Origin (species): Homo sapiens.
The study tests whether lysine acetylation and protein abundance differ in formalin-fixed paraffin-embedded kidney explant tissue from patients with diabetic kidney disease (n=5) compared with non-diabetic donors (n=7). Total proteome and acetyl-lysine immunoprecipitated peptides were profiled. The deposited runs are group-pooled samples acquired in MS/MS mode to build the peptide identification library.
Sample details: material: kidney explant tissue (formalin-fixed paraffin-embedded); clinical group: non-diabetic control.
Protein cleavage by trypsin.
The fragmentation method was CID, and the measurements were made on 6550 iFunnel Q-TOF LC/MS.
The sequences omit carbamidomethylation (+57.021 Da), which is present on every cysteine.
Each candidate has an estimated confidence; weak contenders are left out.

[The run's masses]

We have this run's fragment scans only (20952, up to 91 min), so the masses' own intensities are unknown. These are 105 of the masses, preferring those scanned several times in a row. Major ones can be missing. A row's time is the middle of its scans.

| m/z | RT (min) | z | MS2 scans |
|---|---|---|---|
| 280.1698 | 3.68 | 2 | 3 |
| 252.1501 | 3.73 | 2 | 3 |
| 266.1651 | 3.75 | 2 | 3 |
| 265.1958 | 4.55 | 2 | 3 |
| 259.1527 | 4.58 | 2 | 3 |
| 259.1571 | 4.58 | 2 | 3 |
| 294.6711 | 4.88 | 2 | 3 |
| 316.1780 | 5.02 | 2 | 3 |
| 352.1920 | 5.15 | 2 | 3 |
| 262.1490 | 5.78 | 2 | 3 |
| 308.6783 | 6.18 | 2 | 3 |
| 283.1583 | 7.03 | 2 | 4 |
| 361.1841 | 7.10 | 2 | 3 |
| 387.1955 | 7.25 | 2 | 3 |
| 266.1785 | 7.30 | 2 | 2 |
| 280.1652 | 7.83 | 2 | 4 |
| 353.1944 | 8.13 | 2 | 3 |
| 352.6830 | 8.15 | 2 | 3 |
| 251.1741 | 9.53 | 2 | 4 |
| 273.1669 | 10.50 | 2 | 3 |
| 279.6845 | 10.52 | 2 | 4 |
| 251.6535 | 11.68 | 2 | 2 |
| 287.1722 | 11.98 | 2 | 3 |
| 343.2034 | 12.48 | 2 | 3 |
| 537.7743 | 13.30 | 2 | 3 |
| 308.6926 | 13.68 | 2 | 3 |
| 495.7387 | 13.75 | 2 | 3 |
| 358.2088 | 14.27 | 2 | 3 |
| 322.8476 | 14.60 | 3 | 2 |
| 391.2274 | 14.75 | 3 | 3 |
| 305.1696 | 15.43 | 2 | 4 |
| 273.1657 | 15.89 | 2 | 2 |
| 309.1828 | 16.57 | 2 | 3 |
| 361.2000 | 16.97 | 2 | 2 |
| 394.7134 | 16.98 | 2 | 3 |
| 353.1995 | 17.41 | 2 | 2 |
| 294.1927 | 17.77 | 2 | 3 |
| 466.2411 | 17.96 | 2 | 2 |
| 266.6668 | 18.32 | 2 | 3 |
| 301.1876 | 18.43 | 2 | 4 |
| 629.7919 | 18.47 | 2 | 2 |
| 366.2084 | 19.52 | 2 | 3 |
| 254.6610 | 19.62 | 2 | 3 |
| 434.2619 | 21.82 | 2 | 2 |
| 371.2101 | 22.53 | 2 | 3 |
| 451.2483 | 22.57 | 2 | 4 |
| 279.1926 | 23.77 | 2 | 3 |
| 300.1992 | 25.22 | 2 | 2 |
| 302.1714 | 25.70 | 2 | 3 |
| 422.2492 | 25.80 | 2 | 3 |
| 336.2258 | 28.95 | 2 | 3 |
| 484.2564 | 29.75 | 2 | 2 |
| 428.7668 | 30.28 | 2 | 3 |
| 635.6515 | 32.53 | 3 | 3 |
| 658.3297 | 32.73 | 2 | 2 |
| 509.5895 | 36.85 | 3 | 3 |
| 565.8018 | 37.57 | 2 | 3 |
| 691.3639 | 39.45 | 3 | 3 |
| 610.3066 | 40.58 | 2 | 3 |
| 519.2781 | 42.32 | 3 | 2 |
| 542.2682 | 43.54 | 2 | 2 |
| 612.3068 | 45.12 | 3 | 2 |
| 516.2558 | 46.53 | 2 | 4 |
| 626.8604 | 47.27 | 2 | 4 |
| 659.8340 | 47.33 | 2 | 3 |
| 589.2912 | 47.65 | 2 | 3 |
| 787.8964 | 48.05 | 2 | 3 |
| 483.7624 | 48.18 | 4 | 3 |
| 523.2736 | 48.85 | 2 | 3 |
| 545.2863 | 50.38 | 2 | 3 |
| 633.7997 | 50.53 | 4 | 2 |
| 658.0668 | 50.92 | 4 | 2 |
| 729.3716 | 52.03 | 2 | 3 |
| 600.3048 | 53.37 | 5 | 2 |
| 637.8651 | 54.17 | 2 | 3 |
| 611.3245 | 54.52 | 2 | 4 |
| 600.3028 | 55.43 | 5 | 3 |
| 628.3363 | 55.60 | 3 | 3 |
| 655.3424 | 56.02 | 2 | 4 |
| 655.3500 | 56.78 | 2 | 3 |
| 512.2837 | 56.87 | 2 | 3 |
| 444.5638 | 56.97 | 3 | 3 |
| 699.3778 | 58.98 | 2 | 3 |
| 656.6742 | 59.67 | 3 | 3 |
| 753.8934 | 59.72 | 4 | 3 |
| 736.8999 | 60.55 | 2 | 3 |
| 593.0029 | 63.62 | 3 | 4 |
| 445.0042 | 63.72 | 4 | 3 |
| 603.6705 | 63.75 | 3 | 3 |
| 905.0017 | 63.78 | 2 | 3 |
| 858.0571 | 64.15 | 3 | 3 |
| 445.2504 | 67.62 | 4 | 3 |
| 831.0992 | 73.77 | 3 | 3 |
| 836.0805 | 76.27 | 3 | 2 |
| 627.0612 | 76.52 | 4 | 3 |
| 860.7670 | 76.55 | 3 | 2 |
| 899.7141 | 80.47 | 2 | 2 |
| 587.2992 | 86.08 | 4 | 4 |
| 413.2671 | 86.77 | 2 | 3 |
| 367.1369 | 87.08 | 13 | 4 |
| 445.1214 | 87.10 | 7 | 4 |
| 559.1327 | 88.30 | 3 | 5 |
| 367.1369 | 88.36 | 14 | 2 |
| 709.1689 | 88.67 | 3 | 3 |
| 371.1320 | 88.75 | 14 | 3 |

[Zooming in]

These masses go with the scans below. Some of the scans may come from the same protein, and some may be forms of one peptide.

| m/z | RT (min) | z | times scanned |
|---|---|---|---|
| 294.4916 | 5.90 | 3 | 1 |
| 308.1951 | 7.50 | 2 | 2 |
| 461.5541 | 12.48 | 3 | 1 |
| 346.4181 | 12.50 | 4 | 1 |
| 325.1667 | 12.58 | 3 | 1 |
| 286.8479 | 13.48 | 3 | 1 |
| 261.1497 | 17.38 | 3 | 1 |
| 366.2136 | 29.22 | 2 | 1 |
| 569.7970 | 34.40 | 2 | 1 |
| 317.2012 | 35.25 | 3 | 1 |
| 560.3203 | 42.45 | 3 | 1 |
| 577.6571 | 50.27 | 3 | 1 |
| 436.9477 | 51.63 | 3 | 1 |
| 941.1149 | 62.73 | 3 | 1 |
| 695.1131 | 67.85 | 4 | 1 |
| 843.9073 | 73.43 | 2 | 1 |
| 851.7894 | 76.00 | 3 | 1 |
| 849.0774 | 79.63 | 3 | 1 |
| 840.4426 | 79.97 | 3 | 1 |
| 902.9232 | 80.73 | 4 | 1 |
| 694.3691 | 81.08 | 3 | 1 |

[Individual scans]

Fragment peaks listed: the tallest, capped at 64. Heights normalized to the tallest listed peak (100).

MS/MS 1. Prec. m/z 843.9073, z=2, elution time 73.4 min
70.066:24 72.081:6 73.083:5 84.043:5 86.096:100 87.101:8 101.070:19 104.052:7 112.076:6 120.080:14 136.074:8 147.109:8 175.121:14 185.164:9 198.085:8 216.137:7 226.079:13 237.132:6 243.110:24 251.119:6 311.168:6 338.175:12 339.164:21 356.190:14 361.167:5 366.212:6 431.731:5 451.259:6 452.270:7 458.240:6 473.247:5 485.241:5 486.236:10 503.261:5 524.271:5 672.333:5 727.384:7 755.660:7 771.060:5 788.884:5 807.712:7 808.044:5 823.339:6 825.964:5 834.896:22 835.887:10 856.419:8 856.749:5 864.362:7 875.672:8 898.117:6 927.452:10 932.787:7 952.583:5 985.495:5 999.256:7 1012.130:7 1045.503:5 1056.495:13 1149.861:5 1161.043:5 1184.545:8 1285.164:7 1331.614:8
Peak assignments: y1 (175.121) | y3 (451.259) | y5 (727.384) | y6 (856.419) | y7 (927.452) | y8 (1056.495) | y9 (1184.545) | y10 (1331.614) | b2 (243.110) | b3 (356.190) | b4 (503.261) | b2-NH3 (226.079) | b3-NH3 (339.164) | b4-NH3 (486.236) | a1 (101.070) | p-H2O++ (834.896) | imm(E-H2O) (84.043) | imm(L/I) (86.096) | imm(F) (120.080) | imm(Y) (136.074) | imm(L/I) isotope (87.101)
Sequences that fit:
  QNLFQEAEEFLYR | 99%
Protein: Proteasome activator complex subunit 2 (PSME2, Q9UL46)

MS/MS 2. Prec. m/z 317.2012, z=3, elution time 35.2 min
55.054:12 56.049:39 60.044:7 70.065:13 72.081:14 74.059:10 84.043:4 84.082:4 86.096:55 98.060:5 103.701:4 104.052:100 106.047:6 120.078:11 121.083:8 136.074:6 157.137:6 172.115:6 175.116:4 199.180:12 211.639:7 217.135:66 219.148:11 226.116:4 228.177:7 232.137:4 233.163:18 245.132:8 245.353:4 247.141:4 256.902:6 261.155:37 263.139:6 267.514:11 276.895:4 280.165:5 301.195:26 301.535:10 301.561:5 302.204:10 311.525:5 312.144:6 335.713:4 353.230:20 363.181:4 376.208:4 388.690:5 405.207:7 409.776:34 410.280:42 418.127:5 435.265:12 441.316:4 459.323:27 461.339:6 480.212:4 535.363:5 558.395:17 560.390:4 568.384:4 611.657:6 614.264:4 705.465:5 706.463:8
Peak assignments: y1++ (74.059) | y4 (459.323) | y5 (558.395) | y6 (705.465) | y6++ (353.230) | y7++ (409.776) | b2 (245.132) | y4-H2O (441.316) | a2 (217.135) | p-NH3+++ (311.525) | internal-FV-CO (219.148) | internal-FV (247.141) | imm(V) (72.081) | imm(L/I) (86.096) | imm(M) (104.052) | imm(F) (120.078)
Sequences that fit:
  MIFVGIK(+14.02)K | 80%
  MIFVGIKK(+14.02) | 5%
Protein: Cytochrome c (CYCS, P99999)

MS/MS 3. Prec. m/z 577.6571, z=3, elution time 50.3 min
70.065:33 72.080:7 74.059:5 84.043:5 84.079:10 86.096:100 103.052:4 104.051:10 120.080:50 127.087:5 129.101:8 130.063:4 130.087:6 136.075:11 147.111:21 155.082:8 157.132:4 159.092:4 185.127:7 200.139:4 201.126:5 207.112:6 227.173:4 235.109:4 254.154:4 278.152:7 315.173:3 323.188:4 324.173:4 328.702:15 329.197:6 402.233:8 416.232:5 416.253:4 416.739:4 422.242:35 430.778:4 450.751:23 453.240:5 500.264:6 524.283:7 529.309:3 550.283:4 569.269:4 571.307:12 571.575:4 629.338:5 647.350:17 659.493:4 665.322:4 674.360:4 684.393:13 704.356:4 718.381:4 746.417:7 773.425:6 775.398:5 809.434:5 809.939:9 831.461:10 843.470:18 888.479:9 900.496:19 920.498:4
Peak assignments: y1 (147.111) | y2 (278.152) | y5 (647.350) | y6 (746.417) | y7 (843.470) | y7++ (422.242) | y8 (900.496) | y8++ (450.751) | y9++ (524.283) | y14++ (809.434) | b2 (185.127) | b5 (571.307) | b6 (684.393) | b7 (831.461) | b7++ (416.232) | b8 (888.479) | y1-H2O (129.101) | y1-NH3 (130.087) | a2 (157.132) | internal-GP-CO (127.087) | internal-GP (155.082) | internal-AK (200.139) | imm(P) (70.065) | imm(V) (72.080) | imm(E-H2O) (84.043) | imm(L/I) (86.096) | imm(M) (104.051) | imm(F) (120.080) | y14++ isotope (809.939)
Sequences that fit:
  IAKEEIFGPVQQIMK | 99%
Protein: Aldehyde dehydrogenase 1A1 (ALDH1A1, P00352)

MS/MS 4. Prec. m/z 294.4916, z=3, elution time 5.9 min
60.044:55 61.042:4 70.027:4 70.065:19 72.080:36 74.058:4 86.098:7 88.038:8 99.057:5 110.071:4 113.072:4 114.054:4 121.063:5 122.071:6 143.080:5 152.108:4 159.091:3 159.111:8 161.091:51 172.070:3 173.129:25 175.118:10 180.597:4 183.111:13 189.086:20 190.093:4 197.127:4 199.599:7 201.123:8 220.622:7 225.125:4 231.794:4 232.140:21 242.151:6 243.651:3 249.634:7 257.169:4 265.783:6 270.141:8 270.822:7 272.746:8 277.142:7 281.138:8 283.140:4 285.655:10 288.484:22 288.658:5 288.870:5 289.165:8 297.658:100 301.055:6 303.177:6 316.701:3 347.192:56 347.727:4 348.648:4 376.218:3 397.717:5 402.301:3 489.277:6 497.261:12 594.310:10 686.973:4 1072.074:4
Peak assignments: y1 (175.118) | y2 (232.140) | y3 (303.177) | y4++ (220.622) | y5 (497.261) | y6 (594.310) | y6++ (297.658) | y7++ (347.192) | y8++ (397.717) | b2 (189.086) | b3-H2O (270.141) | b6-H2O++ (281.138) | a1 (60.044) | a2 (161.091) | p-H2O+++ (288.484) | internal-TV-CO (173.129) | internal-TV-H2O (183.111) | internal-VP (197.127) | internal-TV (201.123) | imm(P) (70.065) | imm(V) (72.080) | imm(T) (74.058) | imm(H) (110.071)
Sequences that fit:
  STVPGHAGR | 99%
Protein: Purine nucleoside phosphorylase (PNP, P00491)

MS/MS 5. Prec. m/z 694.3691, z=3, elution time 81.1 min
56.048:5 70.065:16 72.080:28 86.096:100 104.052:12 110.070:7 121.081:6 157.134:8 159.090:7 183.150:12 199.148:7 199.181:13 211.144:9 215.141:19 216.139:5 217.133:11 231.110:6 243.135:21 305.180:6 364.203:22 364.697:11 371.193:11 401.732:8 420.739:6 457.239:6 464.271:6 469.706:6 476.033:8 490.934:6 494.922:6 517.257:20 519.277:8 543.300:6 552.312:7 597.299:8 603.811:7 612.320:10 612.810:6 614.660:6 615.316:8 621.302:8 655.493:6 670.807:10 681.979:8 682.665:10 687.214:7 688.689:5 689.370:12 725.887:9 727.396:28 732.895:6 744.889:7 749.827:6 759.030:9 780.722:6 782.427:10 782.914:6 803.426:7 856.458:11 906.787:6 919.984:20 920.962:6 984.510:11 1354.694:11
Peak assignments: none made
Sequences that fit: unassigned

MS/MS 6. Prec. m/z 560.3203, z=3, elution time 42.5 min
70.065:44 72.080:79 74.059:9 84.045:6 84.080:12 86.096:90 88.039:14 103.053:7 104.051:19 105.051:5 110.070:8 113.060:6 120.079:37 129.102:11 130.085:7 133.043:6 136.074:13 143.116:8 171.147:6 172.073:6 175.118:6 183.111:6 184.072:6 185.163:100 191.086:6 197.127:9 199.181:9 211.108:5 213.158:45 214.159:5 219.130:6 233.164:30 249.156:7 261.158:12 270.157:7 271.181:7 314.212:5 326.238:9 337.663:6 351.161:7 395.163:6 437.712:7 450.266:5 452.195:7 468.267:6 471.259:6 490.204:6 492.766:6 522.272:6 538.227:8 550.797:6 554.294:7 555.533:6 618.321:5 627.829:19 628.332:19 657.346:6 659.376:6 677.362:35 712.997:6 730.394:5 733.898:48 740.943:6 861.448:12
Peak assignments: none made
Sequences that fit: not identified

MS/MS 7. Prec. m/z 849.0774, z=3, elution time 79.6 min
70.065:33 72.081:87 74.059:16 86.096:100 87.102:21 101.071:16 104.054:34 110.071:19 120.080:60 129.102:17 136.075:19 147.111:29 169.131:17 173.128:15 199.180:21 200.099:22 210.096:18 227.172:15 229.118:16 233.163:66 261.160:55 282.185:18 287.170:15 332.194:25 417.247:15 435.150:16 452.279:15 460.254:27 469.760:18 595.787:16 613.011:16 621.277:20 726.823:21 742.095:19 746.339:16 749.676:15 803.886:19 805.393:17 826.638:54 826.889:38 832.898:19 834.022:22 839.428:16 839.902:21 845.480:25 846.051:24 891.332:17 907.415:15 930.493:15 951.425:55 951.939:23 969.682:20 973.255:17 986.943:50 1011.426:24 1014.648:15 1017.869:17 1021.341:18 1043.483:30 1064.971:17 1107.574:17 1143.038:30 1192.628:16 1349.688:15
Peak assignments: none made
Sequences that fit: unknown

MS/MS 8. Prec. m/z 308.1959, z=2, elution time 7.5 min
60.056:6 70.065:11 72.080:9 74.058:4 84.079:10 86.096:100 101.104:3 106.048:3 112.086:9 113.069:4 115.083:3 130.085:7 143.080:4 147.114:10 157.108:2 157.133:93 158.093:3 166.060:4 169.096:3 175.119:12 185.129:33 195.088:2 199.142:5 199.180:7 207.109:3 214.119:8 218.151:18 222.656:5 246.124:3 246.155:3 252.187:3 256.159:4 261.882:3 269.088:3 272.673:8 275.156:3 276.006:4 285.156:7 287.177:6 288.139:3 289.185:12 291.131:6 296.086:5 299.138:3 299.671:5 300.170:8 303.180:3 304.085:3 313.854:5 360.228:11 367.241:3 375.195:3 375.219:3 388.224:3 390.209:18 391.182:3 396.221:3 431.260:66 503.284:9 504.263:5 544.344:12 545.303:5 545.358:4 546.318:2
Peak assignments: y1 (147.114) | y2 (218.151) | y3 (289.185) | y4 (360.228) | y5 (431.260) | y6 (544.344) | y6++ (272.673) | b2 (185.129) | y1-NH3 (130.085) | a2 (157.133) | internal-AA (143.080) | internal-AAA (214.119) | internal-AAAA (285.156) | imm(K-NH3) (84.079) | imm(L/I) (86.096)
Sequences that fit:
  ALAAAAK | 98%
Protein: Myosin-11 (MYH11, P35749) (or a close relative)

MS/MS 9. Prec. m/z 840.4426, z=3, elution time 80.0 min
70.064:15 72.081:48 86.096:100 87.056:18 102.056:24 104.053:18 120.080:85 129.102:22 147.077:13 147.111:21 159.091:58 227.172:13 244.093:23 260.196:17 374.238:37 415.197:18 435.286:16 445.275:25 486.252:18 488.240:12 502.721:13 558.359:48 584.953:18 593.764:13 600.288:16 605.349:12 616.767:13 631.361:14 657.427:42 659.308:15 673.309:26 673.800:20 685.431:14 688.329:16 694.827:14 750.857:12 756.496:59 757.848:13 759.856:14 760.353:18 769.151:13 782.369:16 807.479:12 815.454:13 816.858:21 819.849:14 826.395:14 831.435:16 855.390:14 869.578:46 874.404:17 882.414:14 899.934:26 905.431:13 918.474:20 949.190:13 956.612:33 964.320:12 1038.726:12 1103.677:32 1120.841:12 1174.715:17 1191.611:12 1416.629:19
Peak assignments: y1 (147.111) | y2 (260.196) | y3 (374.238) | y4 (445.275) | y5 (558.359) | y6 (657.427) | y7 (756.496) | y8 (869.578) | y9 (956.612) | y10 (1103.677) | y11 (1174.715) | b4 (486.252) | b6 (688.329) | b7 (874.404) | b11++ (673.309) | b12 (1416.629) | b15++ (882.414) | y1-H2O (129.102) | internal-NE (244.093) | internal-WEV (415.197) | imm(V) (72.081) | imm(L/I) (86.096) | imm(N) (87.056) | imm(E) (102.056) | imm(M) (104.053) | imm(F) (120.080) | imm(W) (159.091)
Sequences that fit:
  KEDIAMWEVNEAFSLVVLANIK | 99%
Protein: Acetyl-CoA acetyltransferase, mitochondrial (ACAT1, P24752)

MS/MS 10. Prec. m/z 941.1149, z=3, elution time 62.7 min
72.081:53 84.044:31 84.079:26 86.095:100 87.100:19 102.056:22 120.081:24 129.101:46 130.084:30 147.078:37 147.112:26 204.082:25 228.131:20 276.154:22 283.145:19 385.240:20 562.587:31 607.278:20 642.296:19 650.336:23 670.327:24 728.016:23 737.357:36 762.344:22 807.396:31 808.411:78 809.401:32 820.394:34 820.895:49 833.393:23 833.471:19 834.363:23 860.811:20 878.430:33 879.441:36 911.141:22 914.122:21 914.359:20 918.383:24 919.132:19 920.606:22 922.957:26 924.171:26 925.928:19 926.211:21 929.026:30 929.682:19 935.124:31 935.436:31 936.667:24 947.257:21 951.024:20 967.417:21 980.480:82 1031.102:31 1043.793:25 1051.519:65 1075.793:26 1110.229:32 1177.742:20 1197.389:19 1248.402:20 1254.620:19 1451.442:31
Peak assignments: none made
Sequences that fit: no peptide assigned

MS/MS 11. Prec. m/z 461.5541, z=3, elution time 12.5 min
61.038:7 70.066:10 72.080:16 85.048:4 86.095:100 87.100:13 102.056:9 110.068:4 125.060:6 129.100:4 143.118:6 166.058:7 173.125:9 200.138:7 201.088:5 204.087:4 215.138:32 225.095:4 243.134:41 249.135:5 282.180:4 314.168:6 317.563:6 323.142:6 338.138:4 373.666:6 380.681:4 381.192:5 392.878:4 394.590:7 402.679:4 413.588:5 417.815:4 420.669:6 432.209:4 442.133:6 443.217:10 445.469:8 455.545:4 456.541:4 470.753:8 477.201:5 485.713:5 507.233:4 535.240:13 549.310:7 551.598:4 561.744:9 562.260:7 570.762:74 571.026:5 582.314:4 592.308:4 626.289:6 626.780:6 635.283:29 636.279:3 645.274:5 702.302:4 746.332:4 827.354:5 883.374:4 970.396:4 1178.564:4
Peak assignments: y3 (443.217) | y5 (645.274) | y5++ (323.142) | y6 (746.332) | y6++ (373.666) | y7 (883.374) | y8++ (485.713) | y9++ (535.240) | y10++ (570.762) | y11++ (635.283) | b2 (243.134) | b3 (314.168) | y8-NH3++ (477.201) | y10-NH3++ (562.260) | y11-H2O++ (626.289) | y11-NH3++ (626.780) | a2 (215.138) | p-H2O+++ (455.545) | internal-EA (201.088) | internal-SH (225.095) | imm(V) (72.080) | imm(L/I) (86.095) | imm(E) (102.056)
Sequences that fit:
  LEAVSHTSDMHR | 99%
Protein: Adenylyl cyclase-associated protein 1 (CAP1, Q01518)

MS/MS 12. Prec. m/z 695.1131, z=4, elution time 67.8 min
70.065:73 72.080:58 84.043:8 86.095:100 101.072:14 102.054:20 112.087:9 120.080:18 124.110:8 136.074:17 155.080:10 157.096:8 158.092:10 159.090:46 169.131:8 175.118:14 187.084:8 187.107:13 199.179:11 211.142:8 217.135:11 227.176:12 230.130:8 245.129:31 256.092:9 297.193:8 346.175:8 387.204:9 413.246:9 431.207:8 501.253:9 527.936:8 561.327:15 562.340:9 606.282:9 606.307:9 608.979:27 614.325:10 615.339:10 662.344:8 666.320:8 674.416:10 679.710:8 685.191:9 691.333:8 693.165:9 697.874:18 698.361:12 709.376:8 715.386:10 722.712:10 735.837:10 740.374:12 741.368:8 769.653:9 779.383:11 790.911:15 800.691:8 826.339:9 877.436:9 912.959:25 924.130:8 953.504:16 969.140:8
Peak assignments: y1 (175.118) | y6 (740.374) | y7 (877.436) | y11++ (662.344) | y12++ (697.874) | y13++ (790.911) | y15++ (912.959) | y15+++ (608.979) | b2 (245.129) | b7 (614.325) | b10 (953.504) | y1-NH3 (158.092) | a2 (217.135) | internal-GP (155.080) | internal-PL (211.142) | internal-MLAA (387.204) | internal-PFW (431.207) | imm(P) (70.065) | imm(V) (72.080) | imm(E-H2O) (84.043) | imm(L/I) (86.095) | imm(E) (102.054) | imm(R-NH3) (112.087) | imm(F) (120.080) | imm(Y) (136.074) | imm(W) (159.090)
Sequences that fit:
  LMLAAGGPLEPFWALYAVHNQSHVR | 90%
Protein: Sulfite oxidase, mitochondrial (SUOX, P51687)

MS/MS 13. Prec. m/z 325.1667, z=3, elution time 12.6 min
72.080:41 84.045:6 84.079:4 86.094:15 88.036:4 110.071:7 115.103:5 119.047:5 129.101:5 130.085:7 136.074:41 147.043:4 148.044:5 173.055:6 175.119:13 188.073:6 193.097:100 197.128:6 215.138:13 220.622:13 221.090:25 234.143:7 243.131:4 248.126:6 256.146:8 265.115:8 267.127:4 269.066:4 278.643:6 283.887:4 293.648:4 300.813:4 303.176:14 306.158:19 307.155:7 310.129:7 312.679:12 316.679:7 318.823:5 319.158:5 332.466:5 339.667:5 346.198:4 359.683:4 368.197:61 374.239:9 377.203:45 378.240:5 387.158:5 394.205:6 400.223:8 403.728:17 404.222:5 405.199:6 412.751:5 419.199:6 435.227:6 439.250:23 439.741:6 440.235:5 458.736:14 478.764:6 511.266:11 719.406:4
Peak assignments: y1 (175.119) | y2 (303.176) | y3 (440.235) | y3++ (220.622) | y4 (511.266) | y5++ (312.679) | y6++ (377.203) | y7++ (458.736) | y7+++ (306.158) | b2 (221.090) | y6-H2O++ (368.197) | a2 (193.097) | p-H2O+++ (319.158) | imm(E-H2O) (84.045) | imm(L/I) (86.094) | imm(H) (110.071) | imm(Y) (136.074)
Sequences that fit:
  GYELAHQR | 99%
Protein: Glutathione hydrolase 1 proenzyme (GGT1, P19440) (or a close relative)

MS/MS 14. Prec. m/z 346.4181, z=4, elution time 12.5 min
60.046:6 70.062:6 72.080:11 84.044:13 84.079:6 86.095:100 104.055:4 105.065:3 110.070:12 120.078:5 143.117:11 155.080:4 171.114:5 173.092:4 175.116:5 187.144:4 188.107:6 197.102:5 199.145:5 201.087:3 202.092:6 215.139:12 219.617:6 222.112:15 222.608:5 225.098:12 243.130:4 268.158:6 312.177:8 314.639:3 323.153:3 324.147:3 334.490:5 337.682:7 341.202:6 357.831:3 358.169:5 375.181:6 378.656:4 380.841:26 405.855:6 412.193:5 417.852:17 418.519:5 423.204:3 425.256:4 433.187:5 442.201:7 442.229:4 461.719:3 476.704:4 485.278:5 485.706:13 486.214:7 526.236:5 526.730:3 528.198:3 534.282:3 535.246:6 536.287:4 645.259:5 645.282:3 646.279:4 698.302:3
Same neutral mass as scan 11, at another charge and at about the same time. The peaks in common include that scan's b2, y5, y8++ and y9++.
Peak assignments: y1 (175.116) | y2 (312.177) | y3++ (222.112) | y5 (645.282) | y7++ (442.201) | y8++ (485.706) | y8+++ (324.147) | y9++ (535.246) | y10+++ (380.841) | b2 (243.130) | y7-H2O++ (433.187) | y8-H2O++ (476.704) | y9-H2O++ (526.236) | y9-NH3++ (526.730) | b9-H2O++ (461.719) | a2 (215.139) | internal-AV-CO (143.117) | internal-AV (171.114) | internal-EA-CO (173.092) | internal-SH-CO (197.102) | internal-EA (201.087) | internal-SH (225.098) | imm(V) (72.080) | imm(E-H2O) (84.044) | imm(L/I) (86.095) | imm(M) (104.055) | imm(H) (110.070)
Sequences that fit:
  LEAVSHTSDMHR | 99%
Protein: Adenylyl cyclase-associated protein 1 (CAP1, Q01518)

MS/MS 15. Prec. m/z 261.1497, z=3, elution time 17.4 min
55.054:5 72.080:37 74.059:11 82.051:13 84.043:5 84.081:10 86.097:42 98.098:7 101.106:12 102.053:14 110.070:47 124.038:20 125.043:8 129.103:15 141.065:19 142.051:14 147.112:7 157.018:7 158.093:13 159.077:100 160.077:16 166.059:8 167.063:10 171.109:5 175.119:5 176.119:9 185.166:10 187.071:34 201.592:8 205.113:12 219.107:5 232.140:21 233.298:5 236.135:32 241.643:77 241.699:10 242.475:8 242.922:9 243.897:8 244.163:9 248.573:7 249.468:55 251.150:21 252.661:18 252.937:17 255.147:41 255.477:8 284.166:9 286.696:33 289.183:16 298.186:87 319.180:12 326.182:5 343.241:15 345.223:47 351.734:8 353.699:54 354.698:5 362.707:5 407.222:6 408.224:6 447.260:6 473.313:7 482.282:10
Peak assignments: y1 (175.119) | y2 (232.140) | y3 (345.223) | y4 (482.282) | y4++ (241.643) | y5++ (298.186) | y6++ (362.707) | b2 (187.071) | y1-NH3 (158.093) | y6-H2O++ (353.699) | a2 (159.077) | p-H2O+++ (255.147) | internal-IH (251.150) | imm(E-H2O) (84.043) | imm(L/I) (86.097) | imm(E) (102.053) | imm(H) (110.070)
Sequences that fit:
  GEIHLGR | 99%
Protein: Complement component C9 (C9, P02748)

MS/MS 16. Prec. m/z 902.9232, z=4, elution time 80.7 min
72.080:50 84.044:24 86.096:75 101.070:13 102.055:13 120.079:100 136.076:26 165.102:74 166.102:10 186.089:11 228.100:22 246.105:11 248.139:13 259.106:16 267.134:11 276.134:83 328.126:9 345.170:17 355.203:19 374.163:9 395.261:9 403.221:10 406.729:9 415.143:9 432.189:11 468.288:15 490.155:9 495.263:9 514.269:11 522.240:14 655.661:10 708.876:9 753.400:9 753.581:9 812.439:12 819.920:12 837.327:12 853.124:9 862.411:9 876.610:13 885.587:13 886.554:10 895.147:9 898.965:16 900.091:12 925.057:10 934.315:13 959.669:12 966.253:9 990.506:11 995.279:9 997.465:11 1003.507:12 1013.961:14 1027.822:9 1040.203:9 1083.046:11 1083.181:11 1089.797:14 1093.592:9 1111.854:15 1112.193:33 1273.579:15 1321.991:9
Peak assignments: y3 (355.203) | y4 (468.288) | y7 (812.439) | y7++ (406.729) | y9++ (514.269) | y22++ (1273.579) | y30+++ (1111.854) | b2 (276.134) | b2-NH3 (259.106) | b4-H2O (432.189) | a2 (248.139) | internal-QSSA (374.163) | internal-EACE (490.155) | imm(V) (72.080) | imm(E-H2O) (84.044) | imm(L/I) (86.096) | imm(Q) (101.070) | imm(E) (102.055) | imm(F) (120.079) | imm(Y) (136.076) | y30+++ isotope (1112.193)
Sequences that fit:
  FQSSAVMALQEACEAYLVGLFEDTNLCAIHAK + a sodium ion in place of a proton (+21.982 Da) (site open) | 40%
Protein: Histone H3.1 (H3C1, P68431), if the peptide is right

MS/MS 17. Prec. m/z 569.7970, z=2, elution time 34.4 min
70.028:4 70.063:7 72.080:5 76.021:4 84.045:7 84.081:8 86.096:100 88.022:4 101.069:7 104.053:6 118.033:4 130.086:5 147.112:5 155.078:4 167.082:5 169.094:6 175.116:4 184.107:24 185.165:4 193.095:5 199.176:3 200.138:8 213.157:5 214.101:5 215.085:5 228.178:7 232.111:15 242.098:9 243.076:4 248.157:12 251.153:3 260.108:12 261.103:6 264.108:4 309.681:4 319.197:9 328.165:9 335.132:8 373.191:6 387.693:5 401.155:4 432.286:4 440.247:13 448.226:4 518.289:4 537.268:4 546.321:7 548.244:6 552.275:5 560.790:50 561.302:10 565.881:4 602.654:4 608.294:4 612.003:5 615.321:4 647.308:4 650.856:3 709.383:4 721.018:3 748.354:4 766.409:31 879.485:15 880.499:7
Peak assignments: y1 (147.112) | y2 (248.157) | y3 (319.197) | y4 (432.286) | y5 (546.321) | y6 (709.383) | y7 (766.409) | y8 (879.485) | y8++ (440.247) | b2 (260.108) | b3 (373.191) | y1-NH3 (130.086) | b2-H2O (242.098) | b2-NH3 (243.076) | a1 (101.069) | a2 (232.111) | p-H2O++ (560.790) | internal-GYN (335.132) | imm(Q-NH3) (84.045) | imm(K-NH3) (84.081) | imm(L/I) (86.096) | imm(M) (104.053)
Sequences that fit:
  QMIGYNLATK | 99%
Protein: Succinate--CoA ligase [GDP-forming] subunit beta, mitochondrial (SUCLG2, Q96I99)

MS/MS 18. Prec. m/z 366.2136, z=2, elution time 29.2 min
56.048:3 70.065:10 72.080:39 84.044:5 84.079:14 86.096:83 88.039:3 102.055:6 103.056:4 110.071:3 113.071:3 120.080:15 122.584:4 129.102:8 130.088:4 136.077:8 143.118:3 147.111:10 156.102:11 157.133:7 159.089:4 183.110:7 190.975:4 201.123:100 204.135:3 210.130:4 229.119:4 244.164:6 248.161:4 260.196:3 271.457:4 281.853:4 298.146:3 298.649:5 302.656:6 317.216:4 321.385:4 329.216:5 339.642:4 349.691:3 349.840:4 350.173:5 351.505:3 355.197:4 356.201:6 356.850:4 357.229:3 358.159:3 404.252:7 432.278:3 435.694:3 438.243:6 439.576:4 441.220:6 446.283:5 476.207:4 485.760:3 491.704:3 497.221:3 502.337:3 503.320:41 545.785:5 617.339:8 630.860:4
Peak assignments: none made
Sequences that fit: unidentified

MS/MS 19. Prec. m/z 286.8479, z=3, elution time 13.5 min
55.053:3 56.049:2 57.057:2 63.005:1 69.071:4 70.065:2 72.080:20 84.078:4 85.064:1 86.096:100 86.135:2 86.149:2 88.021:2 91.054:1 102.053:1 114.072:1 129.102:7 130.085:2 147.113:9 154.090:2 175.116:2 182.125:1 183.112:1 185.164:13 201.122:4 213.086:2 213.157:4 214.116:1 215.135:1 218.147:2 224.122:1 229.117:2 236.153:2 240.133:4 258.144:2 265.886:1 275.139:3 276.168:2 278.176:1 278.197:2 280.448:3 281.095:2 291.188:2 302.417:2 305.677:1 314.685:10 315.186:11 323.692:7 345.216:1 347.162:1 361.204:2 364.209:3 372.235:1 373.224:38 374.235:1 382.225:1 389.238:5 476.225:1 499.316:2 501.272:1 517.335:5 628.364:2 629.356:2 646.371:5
Peak assignments: y1 (147.113) | y3 (389.238) | y4 (517.335) | y5 (646.371) | y5++ (323.692) | y6++ (373.224) | b2 (213.157) | y1-H2O (129.102) | y1-NH3 (130.085) | y2-H2O (258.144) | y4-H2O (499.316) | y5-H2O (628.364) | y5-NH3 (629.356) | y5-H2O++ (314.685) | a2 (185.164) | internal-VE-CO (201.122) | internal-VE (229.117) | imm(V) (72.080) | imm(L/I) (86.096)
Sequences that fit:
  IVEKLEK | 98%
Protein: Trifunctional enzyme subunit alpha, mitochondrial (HADHA, P40939) (or a close relative)

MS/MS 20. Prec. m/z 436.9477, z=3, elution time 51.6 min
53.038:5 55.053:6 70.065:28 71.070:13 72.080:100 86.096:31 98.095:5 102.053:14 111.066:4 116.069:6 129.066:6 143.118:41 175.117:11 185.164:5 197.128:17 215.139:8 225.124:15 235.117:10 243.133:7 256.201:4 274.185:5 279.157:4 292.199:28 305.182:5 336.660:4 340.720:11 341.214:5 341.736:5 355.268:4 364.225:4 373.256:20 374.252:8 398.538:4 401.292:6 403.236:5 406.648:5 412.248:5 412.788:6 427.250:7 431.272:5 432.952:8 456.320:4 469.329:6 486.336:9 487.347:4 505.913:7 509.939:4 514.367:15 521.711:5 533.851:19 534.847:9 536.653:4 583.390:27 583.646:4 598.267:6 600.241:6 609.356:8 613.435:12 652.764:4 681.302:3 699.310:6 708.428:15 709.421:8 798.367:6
Peak assignments: y1 (175.117) | y2 (274.185) | y3 (373.256) | y4 (486.336) | y5 (583.390) | y5++ (292.199) | y6++ (341.736) | y7++ (412.788) | y8++ (469.329) | y9++ (533.851) | b2 (243.133) | b7++ (412.248) | b2-H2O (225.124) | b5-H2O (609.356) | b5-H2O++ (305.182) | b6-H2O (708.428) | a1 (102.053) | a2 (215.139) | p-NH3+++ (431.272) | internal-VP (197.128) | internal-LK(+14.02) (256.201) | internal-LK(+14.02)V (355.268) | imm(P) (70.065) | imm(V) (72.080) | imm(L/I) (86.096)
Sequences that fit:
  ELELK(+14.02)VPLVVR | 90%
Protein: Succinate--CoA ligase [GDP-forming] subunit beta, mitochondrial (SUCLG2, Q96I99)

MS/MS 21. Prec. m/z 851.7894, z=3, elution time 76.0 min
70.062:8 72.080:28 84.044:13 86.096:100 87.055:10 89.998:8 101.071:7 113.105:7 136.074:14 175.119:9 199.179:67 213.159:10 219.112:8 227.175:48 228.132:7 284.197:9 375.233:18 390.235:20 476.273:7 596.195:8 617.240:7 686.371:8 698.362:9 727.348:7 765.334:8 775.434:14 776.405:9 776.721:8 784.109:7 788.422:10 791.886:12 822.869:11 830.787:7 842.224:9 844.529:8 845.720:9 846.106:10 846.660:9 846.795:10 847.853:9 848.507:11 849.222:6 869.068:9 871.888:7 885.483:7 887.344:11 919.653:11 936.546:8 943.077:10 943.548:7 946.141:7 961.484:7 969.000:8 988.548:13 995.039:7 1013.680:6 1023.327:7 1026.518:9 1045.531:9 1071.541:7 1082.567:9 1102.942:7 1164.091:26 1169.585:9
Peak assignments: y1 (175.119) | y3 (375.233) | y7 (775.434) | y9 (988.548) | y14++ (791.886) | y17++ (969.000) | y19++ (1082.567) | y20++ (1164.091) | y20+++ (776.405) | b2 (227.175) | b3 (390.235) | y6-H2O (686.371) | a2 (199.179) | p-NH3+++ (846.106) | internal-LN (228.132) | imm(V) (72.080) | imm(Q-NH3) (84.044) | imm(L/I) (86.096) | imm(N) (87.055) | imm(Q) (101.071) | imm(Y) (136.074)
Sequences that fit:
  IIYLNQLLQEDSLNVADLTSLR and a sodium ion in place of a proton (+21.982 Da), position not fixed by the fragments | 40%
Protein: Proteasome activator complex subunit 2 (PSME2, Q9UL46), if the peptide is right

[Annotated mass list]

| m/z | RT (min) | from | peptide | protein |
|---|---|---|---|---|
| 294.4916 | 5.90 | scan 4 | STVPGHAGR | PNP |
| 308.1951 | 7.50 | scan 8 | ALAAAAK | MYH11 (or a close relative) |
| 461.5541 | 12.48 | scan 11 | LEAVSHTSDMHR | CAP1 |
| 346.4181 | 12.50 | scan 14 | LEAVSHTSDMHR | CAP1 |
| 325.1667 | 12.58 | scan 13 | GYELAHQR | GGT1 (or a close relative) |
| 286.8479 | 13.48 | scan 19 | IVEKLEK | HADHA (or a close relative) |
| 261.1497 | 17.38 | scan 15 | GEIHLGR | C9 |
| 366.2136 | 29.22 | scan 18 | unlabelled | - |
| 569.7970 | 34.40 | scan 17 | QMIGYNLATK | SUCLG2 |
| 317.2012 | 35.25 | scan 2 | MIFVGIK(+14.02)K (site uncertain) | CYCS |
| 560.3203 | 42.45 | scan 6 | unlabelled | - |
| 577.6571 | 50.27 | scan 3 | IAKEEIFGPVQQIMK | ALDH1A1 |
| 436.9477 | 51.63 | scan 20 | ELELK(+14.02)VPLVVR | SUCLG2 |
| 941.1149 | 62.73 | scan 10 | unlabelled | - |
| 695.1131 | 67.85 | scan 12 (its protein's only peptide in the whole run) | LMLAAGGPLEPFWALYAVHNQSHVR | SUOX (rests on one peptide) |
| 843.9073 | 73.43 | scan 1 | QNLFQEAEEFLYR | PSME2 |
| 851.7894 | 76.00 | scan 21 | IIYLNQLLQEDSLNVADLTSLR and a sodium ion in place of a proton (+21.982 Da), position not fixed by the fragments (only a guess) | PSME2, if the peptide is right |
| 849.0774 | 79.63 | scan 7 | unlabelled | - |
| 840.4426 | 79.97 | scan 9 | KEDIAMWEVNEAFSLVVLANIK | ACAT1 |
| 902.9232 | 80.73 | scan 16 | FQSSAVMALQEACEAYLVGLFEDTNLCAIHAK and a sodium ion in place of a proton (+21.982 Da), position not fixed by the fragments (only a guess) | H3C1, if the peptide is right |
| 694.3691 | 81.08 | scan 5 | unlabelled | - |

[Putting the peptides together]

- Scans 17 and 20: 2 peptides of Succinate--CoA ligase [GDP-forming] subunit beta, mitochondrial (SUCLG2, Q96I99). These scans cover residues 119-128 and 382-392 of its 432 residues.